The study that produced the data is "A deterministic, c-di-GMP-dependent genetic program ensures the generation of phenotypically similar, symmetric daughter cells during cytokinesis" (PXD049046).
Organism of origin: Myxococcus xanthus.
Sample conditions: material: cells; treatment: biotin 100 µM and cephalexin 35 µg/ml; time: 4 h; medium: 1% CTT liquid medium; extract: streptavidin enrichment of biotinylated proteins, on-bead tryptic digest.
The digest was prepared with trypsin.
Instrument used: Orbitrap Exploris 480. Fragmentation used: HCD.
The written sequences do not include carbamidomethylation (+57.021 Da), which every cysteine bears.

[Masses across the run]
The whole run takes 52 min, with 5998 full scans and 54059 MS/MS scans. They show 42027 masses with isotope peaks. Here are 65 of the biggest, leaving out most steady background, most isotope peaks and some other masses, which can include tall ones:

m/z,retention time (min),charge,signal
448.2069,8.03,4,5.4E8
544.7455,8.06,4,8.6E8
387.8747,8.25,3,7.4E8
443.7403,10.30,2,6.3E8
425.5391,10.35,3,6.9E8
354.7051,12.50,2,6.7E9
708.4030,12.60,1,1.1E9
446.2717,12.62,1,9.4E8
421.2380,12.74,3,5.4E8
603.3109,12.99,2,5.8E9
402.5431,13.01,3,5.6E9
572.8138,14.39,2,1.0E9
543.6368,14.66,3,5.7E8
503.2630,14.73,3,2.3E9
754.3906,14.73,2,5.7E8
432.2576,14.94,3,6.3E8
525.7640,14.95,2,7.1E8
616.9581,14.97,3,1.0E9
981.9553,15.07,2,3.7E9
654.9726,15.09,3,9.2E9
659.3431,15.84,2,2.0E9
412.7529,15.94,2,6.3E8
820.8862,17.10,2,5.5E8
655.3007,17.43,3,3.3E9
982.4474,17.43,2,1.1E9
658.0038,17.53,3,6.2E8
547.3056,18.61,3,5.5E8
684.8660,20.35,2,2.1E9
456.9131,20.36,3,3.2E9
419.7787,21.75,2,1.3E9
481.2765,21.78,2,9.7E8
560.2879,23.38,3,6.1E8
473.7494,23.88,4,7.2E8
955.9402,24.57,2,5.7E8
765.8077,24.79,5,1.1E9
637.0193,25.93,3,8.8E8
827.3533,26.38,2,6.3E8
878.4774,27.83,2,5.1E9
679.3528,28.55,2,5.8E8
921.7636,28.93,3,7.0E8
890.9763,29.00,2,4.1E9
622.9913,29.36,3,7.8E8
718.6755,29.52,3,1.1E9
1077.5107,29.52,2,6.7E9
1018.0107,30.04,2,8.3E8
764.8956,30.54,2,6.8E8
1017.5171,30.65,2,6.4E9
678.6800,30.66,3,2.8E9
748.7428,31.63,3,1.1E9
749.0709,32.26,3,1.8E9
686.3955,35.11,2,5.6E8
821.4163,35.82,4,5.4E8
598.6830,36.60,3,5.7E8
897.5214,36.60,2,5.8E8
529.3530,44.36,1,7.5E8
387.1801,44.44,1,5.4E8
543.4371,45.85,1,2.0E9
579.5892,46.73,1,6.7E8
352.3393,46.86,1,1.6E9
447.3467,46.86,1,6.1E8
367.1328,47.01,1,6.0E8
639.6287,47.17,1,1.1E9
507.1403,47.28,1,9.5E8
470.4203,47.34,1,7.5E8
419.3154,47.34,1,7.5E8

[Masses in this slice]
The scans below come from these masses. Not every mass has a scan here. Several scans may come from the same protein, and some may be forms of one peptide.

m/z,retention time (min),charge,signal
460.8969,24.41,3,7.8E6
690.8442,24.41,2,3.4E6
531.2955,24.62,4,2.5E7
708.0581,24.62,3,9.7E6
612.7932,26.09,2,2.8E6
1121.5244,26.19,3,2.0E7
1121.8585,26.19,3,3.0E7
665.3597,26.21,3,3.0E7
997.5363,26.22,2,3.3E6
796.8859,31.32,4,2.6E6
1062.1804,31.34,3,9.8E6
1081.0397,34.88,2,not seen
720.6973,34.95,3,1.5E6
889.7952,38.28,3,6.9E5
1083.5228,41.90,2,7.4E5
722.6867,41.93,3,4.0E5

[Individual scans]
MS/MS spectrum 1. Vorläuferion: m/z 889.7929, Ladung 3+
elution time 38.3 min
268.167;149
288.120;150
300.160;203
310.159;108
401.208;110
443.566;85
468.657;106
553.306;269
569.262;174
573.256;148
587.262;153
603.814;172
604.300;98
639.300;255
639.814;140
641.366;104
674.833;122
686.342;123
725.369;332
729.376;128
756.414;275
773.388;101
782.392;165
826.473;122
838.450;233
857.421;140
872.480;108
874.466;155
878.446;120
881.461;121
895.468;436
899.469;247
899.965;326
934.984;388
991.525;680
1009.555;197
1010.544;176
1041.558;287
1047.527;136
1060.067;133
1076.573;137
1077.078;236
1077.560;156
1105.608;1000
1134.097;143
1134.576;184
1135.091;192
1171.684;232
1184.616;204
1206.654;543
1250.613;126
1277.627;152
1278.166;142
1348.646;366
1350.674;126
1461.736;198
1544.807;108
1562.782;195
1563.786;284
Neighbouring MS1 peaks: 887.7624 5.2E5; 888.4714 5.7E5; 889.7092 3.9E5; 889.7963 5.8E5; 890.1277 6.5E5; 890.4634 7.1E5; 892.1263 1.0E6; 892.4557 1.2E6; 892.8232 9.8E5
Sequences that fit: {"LGETDAVIAGGAEAAITPLGLGGFSVMK with a sodium ion in place of a proton (+21.982 Da); the site is not settled": "fairly high"}
Assigned peaks: y7 (725.369), y8 (838.450), y9 (895.468), y11 (1105.608), y11++ (553.306), y12 (1206.654), y19++ (899.469), y20++ (934.984), y21++ (991.525), y23++ (1076.573), y24++ (1134.097), y25++ (1184.616), y27++ (1277.627), b3 (300.160), b4 (401.208), b6 (587.262), b7 (686.342), b15 (1348.646), b16 (1461.736), b17 (1562.782), y9-NH3 (878.446), b6-H2O (569.262), internal PLG (268.167), internal GET (288.120), y19++ iso1 (899.965), y23++ iso1 (1077.078), b17 iso1 (1563.786)

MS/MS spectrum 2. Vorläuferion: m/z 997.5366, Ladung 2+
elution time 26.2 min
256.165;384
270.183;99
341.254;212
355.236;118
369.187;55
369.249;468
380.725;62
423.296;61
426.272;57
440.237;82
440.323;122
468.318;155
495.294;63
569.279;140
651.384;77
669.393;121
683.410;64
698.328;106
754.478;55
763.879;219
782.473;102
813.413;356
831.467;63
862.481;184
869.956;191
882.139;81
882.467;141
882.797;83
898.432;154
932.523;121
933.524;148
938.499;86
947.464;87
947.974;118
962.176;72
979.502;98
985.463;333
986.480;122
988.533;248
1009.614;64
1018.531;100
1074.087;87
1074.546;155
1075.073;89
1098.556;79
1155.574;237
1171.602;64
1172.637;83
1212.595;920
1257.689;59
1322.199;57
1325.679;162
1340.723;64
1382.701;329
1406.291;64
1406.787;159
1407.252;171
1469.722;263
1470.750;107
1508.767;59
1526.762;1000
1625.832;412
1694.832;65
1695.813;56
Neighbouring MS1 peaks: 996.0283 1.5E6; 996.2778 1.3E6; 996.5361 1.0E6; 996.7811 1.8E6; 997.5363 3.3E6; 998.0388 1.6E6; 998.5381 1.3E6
Sequences that fit: {"VGVIVGSGIGGISSLEEQHR": "high"}
Assigned peaks: y3 (440.237), y4 (569.279), y5 (698.328), y7 (898.432), y8 (985.463), y9 (1098.556), y10 (1155.574), y11 (1212.595), y12 (1325.679), y13 (1382.701), y14 (1469.722), y15 (1526.762), y15++ (763.879), y16 (1625.832), y16++ (813.413), y17++ (869.956), b3 (256.165), b4 (369.249), b5 (468.318), b8 (669.393), b9 (782.473), b12 (1009.614), b8-H2O (651.384), a4 (341.254), a5 (440.323), a9 (754.478), precursor-H2O++ (988.533), internal GVI (270.183)

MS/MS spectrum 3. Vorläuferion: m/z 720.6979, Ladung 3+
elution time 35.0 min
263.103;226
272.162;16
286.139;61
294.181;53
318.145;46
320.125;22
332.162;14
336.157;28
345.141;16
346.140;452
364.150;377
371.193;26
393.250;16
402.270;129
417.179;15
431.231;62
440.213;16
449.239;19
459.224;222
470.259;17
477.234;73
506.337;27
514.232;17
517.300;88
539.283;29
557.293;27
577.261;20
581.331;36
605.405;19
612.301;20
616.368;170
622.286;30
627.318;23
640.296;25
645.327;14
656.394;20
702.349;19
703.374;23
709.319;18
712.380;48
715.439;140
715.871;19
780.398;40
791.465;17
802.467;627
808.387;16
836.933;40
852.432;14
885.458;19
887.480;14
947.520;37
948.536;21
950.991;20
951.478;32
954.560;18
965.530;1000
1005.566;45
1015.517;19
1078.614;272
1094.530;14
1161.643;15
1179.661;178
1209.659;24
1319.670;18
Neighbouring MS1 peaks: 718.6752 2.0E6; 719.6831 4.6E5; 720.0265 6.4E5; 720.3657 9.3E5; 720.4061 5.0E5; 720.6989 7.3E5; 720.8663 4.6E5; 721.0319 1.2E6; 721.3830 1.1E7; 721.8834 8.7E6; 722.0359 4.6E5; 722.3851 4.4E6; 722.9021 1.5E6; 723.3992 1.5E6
Sequences that fit: {"VDAVMSNSFGFGGTNAVLVFK": "fairly high"}
Assigned peaks: y2 (294.181), y3 (393.250), y4 (506.337), y5 (605.405), y9 (948.536), y10 (1005.566), y12 (1209.659), b3 (286.139)
Apparently also in the isolation window: DFTLYSVVDGVVK, charge 2, m/z 721.38; its peaks: b2 (263.103), b3 (364.150), y4 (402.270), b4 (477.234), y5 (517.300), y6 (616.368), b5 (640.296), y7 (715.439), y8 (802.467), y9 (965.530), y10 (1078.614), y11 (1179.661)

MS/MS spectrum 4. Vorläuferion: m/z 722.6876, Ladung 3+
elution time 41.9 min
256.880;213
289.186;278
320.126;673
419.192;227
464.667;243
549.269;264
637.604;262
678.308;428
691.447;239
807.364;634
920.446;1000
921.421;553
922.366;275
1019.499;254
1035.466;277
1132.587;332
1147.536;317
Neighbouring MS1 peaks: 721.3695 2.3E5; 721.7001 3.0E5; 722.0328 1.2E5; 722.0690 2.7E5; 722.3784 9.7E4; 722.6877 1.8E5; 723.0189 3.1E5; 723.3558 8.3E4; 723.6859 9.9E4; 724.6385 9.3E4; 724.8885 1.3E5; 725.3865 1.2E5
Sequences that fit: {"DGFVMGEGAGILVLEEMEAAK": "fairly high"}
Assigned peaks: y3 (289.186), y5 (549.269), y6 (678.308), y7 (807.364), y8 (920.446), y9 (1019.499), y10 (1132.587), b3 (320.126), b4 (419.192), b12 (1147.536)

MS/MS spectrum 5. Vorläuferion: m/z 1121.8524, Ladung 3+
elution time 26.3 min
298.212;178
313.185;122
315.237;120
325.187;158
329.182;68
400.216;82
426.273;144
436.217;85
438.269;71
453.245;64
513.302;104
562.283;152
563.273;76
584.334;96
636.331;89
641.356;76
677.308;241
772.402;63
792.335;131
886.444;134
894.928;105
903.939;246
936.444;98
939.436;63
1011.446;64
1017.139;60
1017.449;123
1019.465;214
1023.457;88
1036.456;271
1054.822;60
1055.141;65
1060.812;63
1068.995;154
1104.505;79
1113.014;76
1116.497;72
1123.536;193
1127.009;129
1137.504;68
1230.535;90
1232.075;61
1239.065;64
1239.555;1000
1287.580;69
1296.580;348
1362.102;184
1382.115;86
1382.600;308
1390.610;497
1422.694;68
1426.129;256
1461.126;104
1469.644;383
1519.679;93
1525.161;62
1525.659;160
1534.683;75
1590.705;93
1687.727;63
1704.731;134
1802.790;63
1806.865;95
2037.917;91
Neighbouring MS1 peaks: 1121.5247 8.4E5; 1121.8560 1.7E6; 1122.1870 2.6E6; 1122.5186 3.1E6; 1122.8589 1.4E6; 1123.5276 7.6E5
Sequences that fit: {"LALQSAGMNPEDVGYINAHGTSTPFN[Deamidated]DANETK": "high"}
Assigned peaks: y5 (562.283), y6 (677.308), y7 (792.335), y9 (1036.456), y10 (1137.504), y13 (1382.600), y14 (1519.679), y15 (1590.705), y16 (1704.731), y19 (2037.917), y19++ (1019.465), y20++ (1068.995), y23++ (1239.555), y24++ (1296.580), y25++ (1362.102), y26++ (1390.610), y27++ (1426.129), y28++ (1469.644), b3 (298.212), b4 (426.273), b5 (513.302), b6 (584.334), b7 (641.356), b8 (772.402), b9 (886.444), y16-NH3 (1687.727), y24-H2O++ (1287.580), y28-NH3++ (1461.126), y29-NH3++ (1525.161), internal ALQ (313.185), internal LQS (329.182), internal ALQS (400.216), y29-NH3++ iso1 (1525.659)

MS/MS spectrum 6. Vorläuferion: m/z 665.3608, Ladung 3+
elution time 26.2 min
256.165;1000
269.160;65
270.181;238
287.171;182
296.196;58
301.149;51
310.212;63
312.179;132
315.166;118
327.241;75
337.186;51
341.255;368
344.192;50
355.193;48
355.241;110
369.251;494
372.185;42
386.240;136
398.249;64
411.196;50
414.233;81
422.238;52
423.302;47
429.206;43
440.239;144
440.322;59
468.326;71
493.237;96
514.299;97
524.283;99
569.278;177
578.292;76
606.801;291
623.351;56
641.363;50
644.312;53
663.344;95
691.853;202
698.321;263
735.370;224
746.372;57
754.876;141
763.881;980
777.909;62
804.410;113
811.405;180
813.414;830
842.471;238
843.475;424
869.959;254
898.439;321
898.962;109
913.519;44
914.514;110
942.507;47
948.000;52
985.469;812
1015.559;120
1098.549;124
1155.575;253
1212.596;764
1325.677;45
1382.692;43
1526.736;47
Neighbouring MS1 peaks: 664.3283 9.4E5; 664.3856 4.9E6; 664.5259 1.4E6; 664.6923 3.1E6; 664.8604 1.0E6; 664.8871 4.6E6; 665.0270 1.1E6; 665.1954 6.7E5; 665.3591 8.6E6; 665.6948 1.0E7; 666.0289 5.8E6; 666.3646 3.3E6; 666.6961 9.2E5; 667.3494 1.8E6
Same neutral mass as scan 2, at another charge and at about the same time. The peaks in common include that scan's y9, y10, y11, y12, y13, y15++, y16++ and y17++.
Sequences that fit: {"VGVIVGSGIGGISSLEEQHR": "high"}
Assigned peaks: y2 (312.179), y3 (440.239), y4 (569.278), y5 (698.321), y6 (811.405), y7 (898.439), y8 (985.469), y8++ (493.237), y9 (1098.549), y10 (1155.575), y10++ (578.292), y11 (1212.596), y11++ (606.801), y12 (1325.677), y12++ (663.344), y13 (1382.692), y13++ (691.853), y14++ (735.370), y15++ (763.881), y16++ (813.414), y17++ (869.959), y19++ (948.000), b3 (256.165), b4 (369.251), y15-H2O++ (754.876), y16-H2O++ (804.410), a4 (341.255), internal GVI (270.181), internal VGSG (301.149), internal GSGI (315.166)

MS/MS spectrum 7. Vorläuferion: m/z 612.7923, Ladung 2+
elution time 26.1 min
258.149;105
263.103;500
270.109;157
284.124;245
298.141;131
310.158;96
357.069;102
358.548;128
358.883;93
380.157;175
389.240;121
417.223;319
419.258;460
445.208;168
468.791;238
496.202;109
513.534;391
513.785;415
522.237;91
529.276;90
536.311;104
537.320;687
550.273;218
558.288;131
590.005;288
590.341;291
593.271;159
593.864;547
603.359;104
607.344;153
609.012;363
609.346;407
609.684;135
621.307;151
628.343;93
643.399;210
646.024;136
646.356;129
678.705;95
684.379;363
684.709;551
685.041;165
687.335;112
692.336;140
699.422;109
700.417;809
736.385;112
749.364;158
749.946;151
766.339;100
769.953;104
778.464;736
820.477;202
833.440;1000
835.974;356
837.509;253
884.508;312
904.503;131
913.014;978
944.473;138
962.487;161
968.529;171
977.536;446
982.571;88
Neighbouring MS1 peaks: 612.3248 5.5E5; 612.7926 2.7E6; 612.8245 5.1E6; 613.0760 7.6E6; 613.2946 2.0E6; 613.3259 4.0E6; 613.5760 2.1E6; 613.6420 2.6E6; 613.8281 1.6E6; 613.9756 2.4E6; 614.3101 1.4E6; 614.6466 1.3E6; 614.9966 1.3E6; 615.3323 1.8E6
Sequences that fit: {"DFEPEAFIEK": "high"}
Assigned peaks: y3 (389.240), y4 (536.311), y5 (607.344), y6 (736.385), y7 (833.440), y7++ (417.223), y8 (962.487), b2 (263.103), y2-H2O (258.149), y8-H2O (944.473)

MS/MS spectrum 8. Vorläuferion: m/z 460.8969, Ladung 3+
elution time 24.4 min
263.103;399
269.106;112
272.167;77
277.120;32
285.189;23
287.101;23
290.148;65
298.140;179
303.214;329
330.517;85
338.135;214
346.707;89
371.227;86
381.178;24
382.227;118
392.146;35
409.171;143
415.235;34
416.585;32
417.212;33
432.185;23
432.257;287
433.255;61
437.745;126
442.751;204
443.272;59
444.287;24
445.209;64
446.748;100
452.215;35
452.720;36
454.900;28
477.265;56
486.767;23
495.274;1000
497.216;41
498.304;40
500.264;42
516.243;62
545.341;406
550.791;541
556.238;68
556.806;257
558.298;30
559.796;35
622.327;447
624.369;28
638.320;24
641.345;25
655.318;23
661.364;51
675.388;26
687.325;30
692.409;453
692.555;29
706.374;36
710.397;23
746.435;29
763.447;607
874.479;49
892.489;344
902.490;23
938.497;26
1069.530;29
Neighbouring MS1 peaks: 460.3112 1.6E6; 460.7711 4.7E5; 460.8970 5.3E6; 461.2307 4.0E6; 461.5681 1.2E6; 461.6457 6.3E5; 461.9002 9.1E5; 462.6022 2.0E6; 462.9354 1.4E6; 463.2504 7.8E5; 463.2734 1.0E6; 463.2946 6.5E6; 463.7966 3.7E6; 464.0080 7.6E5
Against scan 7, this peptide measures about 156.10 Da heavier. The peaks in common include scan 7's b2. Moved by the same mass, divided by the ion's charge: scan 7's y3 to 545.341 (y4 here), y4 to 692.409 (y5 here), y5 to 763.447 (y6 here), y6 to 892.489 (y7 here), y7++ to 495.274 (y8++ here).
Sequences that fit: {"DFEPEAFIEKR": "high"}
Assigned peaks: y2 (303.214), y3 (432.257), y4 (545.341), y5 (692.409), y5++ (346.707), y6 (763.447), y6++ (382.227), y7 (892.489), y7++ (446.748), y8++ (495.274), y8+++ (330.517), y9++ (559.796), b2 (263.103), b3 (392.146), y3-NH3 (415.235), y5-NH3 (675.388), y7-H2O (874.479), y7-H2O++ (437.745), y9-H2O++ (550.791), internal FE (277.120), internal PEA (298.140), internal IEK (371.227), internal PEAF (445.209)

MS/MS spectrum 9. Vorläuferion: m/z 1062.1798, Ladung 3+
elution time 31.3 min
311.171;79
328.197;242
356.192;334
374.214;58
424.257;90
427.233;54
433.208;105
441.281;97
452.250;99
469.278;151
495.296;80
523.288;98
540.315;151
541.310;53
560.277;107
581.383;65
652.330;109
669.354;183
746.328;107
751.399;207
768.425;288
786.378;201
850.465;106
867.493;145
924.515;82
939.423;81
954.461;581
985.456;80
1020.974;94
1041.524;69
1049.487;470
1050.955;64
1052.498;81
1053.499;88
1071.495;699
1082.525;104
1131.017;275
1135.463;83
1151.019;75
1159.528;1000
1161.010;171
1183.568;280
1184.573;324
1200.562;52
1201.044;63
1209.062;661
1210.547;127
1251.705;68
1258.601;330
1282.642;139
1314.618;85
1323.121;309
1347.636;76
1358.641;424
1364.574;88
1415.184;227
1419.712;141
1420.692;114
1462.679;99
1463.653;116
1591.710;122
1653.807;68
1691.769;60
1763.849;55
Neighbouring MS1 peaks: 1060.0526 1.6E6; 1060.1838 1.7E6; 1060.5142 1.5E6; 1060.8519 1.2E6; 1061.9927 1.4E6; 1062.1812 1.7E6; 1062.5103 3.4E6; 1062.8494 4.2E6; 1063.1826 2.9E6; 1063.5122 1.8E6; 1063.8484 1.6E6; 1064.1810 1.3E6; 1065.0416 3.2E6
Sequences that fit: {"GANILAEVVGYGANSDAYHVTQPAPEGEGAAR": "high"}
Assigned peaks: y4 (374.214), y6 (560.277), y8 (786.378), y10 (954.461), y11 (1082.525), y12 (1183.568), y13 (1282.642), y14 (1419.712), y16 (1653.807), y19++ (985.456), y20++ (1020.974), y21++ (1049.487), y22++ (1131.017), y23++ (1159.528), y24++ (1209.062), y25++ (1258.601), y26++ (1323.121), y27++ (1358.641), y28++ (1415.184), b4 (356.192), b5 (469.278), b6 (540.315), b7 (669.354), b8 (768.425), b9 (867.493), b10 (924.515), y23-NH3++ (1151.019), y24-NH3++ (1200.562), y26-NH3++ (1314.618), b5-NH3 (452.250), b6-NH3 (523.288), b7-NH3 (652.330), b8-NH3 (751.399), b9-NH3 (850.465), a4 (328.197), a5 (441.281), y12 iso1 (1184.573)

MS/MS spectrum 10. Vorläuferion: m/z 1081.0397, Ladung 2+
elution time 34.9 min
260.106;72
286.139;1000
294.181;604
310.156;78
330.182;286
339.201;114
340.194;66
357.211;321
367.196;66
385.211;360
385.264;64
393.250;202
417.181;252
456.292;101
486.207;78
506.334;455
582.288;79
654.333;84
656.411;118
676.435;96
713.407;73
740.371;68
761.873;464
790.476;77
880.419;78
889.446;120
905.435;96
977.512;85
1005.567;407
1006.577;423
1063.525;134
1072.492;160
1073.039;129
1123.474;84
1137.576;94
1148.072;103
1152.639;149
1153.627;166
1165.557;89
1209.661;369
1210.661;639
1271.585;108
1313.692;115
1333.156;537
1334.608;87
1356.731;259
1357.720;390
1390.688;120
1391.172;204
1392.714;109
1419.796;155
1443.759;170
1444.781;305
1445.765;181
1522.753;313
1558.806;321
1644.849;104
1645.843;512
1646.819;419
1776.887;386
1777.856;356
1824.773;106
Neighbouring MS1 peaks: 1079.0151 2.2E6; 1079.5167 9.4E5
Relative to scan 3, the neutral mass is about 0.99 Da heavier. The peaks in common include that scan's b3, y2, y3, y4, y10 and y12.
Sequences that fit: {"VDAVMSN[Deamidated]SFGFGGTNAVLVFK": "fairly high"}
Assigned peaks: y2 (294.181), y3 (393.250), y4 (506.334), y6 (676.435), y7 (790.476), y10 (1005.567), y11 (1152.639), y12 (1209.661), y13 (1356.731), y14 (1443.759), y15 (1558.806), y16 (1645.843), y17 (1776.887), b3 (286.139), b4 (385.211), y17-NH3++ (880.419), b4-H2O (367.196), a4 (357.211), internal DAVM (417.181), y10 iso1 (1006.577)

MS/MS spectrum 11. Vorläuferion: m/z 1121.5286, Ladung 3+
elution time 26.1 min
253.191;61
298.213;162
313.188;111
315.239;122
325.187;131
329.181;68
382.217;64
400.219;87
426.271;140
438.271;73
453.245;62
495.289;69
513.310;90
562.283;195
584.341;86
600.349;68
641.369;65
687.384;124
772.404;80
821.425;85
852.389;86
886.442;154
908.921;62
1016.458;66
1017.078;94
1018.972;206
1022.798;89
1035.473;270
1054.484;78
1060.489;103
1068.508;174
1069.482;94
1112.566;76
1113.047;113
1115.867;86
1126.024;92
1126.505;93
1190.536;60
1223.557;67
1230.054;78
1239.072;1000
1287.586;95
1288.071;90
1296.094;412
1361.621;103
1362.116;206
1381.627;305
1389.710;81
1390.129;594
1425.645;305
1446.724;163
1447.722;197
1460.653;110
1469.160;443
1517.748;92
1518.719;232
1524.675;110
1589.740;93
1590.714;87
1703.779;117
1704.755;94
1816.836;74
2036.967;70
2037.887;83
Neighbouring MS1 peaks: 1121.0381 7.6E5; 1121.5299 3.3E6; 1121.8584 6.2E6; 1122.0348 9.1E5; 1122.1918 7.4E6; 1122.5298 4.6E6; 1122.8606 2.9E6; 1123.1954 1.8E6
Against scan 5, the neutral mass is about 0.97 Da lighter. Shared peaks include scan 5's b3, b4, b5, b6, b7, b8, b9 and y5. Shifted by that mass: that scan's y9 to 1035.473, y13 to 1381.627, y15 to 1589.740, y16 to 1703.779, y19 to 2036.967.
Sequences that fit: {"LALQSAGMNPEDVGYINAHGTSTPFNDANETK": "high"}
Assigned peaks: y5 (562.283), y9 (1035.473), y11 (1223.557), y13 (1381.627), y15 (1589.740), y16 (1703.779), y16++ (852.389), y17 (1816.836), y17++ (908.921), y19 (2036.967), y19++ (1018.972), y20++ (1068.508), y21++ (1126.024), y22++ (1190.536), y23++ (1239.072), y24++ (1296.094), y25++ (1361.621), y26++ (1390.129), y27++ (1425.645), y28++ (1469.160), b3 (298.213), b4 (426.271), b5 (513.310), b6 (584.341), b7 (641.369), b8 (772.404), b9 (886.442), y23-H2O++ (1230.054), y24-NH3++ (1287.586), y28-NH3++ (1460.653), y29-NH3++ (1524.675), b5-H2O (495.289), precursor-NH3+++ (1115.867), internal ALQ (313.188), internal LQS (329.181), internal ALQS (400.219), y25++ iso1 (1362.116)

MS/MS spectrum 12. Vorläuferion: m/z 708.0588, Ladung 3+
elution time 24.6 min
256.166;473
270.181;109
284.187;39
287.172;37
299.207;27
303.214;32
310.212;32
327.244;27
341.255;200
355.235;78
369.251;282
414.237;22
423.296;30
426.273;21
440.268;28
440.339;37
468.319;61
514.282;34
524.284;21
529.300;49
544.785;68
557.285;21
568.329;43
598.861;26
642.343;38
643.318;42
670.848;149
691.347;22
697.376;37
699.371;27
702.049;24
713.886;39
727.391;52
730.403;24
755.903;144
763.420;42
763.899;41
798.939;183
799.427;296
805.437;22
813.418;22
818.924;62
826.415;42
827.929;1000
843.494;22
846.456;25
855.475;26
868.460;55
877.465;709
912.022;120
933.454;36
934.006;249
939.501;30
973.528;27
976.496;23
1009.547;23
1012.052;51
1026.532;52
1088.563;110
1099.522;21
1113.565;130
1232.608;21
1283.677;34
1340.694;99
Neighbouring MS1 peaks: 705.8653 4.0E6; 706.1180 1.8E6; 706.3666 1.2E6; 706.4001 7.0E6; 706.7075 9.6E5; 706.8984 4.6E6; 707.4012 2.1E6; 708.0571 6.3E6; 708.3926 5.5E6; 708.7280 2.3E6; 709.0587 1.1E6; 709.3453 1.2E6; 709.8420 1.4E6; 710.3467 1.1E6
Relative to scan 6, the neutral mass is about 128.09 Da heavier. Shared peaks include that scan's b3 and b4. Shifted by that mass: scan 6's y2 to 440.268 (y3 here), y3 to 568.329 (y4 here), y4 to 697.376 (y5 here), y5 to 826.415 (y6 here), y6 to 939.501 (y7 here).
Sequences that fit: {"VGVIVGSGIGGISSLEEQHRK": "high"}
Assigned peaks: y2 (303.214), y3 (440.268), y4 (568.329), y5 (697.376), y6 (826.415), y7 (939.501), y8 (1026.532), y9 (1113.565), y9++ (557.285), y11 (1283.677), y11++ (642.343), y12 (1340.694), y12++ (670.848), y13++ (727.391), y14++ (755.903), y16++ (827.929), y17++ (877.465), y18++ (934.006), y20++ (1012.052), b3 (256.166), b4 (369.251), b5 (468.319), y16-H2O++ (818.924), y17-H2O++ (868.460), a4 (341.255), precursor-H2O+++ (702.049), internal GVI (270.181)

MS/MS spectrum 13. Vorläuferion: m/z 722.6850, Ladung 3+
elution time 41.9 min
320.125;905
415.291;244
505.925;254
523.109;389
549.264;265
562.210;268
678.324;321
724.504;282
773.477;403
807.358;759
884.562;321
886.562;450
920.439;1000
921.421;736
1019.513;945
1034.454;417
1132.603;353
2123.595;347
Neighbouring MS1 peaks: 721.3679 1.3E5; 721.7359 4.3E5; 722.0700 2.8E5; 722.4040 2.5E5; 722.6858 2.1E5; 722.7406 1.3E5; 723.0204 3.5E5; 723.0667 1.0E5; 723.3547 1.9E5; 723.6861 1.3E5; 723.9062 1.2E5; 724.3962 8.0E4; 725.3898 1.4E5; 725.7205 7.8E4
Same precursor as scan 4 and at about the same time. Shared peaks include that scan's b3, y5, y6, y7, y8, y9 and y10.
Sequences that fit: {"DGFVMGEGAGILVLEEMEAAK": "fairly high"}
Assigned peaks: y5 (549.264), y6 (678.324), y7 (807.358), y8 (920.439), y9 (1019.513), y10 (1132.603), b3 (320.125), b11 (1034.454)

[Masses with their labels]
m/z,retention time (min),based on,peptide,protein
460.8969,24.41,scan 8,DFEPEAFIEKR,fabF
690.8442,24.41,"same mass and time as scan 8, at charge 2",DFEPEAFIEKR,fabF
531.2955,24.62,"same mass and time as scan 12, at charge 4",VGVIVGSGIGGISSLEEQHRK,fabF
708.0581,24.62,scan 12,VGVIVGSGIGGISSLEEQHRK,fabF
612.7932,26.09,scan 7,DFEPEAFIEK,fabF
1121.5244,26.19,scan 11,LALQSAGMNPEDVGYINAHGTSTPFNDANETK,fabF
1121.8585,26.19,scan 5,LALQSAGMNPEDVGYINAHGTSTPFN[Deamidated]DANETK,fabF
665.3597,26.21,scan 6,VGVIVGSGIGGISSLEEQHR,fabF
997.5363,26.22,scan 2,VGVIVGSGIGGISSLEEQHR,fabF
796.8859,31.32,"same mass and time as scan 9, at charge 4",GANILAEVVGYGANSDAYHVTQPAPEGEGAAR,fabF
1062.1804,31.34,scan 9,GANILAEVVGYGANSDAYHVTQPAPEGEGAAR,fabF
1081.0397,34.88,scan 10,VDAVMSN[Deamidated]SFGFGGTNAVLVFK,fabF
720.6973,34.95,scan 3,VDAVMSNSFGFGGTNAVLVFK,fabF
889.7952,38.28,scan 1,LGETDAVIAGGAEAAITPLGLGGFSVMK with a sodium ion in place of a proton (+21.982 Da) (unlocalised),fabF
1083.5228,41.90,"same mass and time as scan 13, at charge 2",DGFVMGEGAGILVLEEMEAAK,fabF
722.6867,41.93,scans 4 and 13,DGFVMGEGAGILVLEEMEAAK,fabF

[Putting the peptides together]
- Scans 1, 2, 3, 4, 5, 6, 7, 8, 9, 10, 11, 12 and 13: 9 peptides of 3-oxoacyl-[acyl-carrier-protein] synthase 2 (fabF, A0A7Y4IFT2). These scans cover residues 56-66, 106-126, 185-212, 233-253, 256-287, 291-322 and 395-415 of its 417 residues.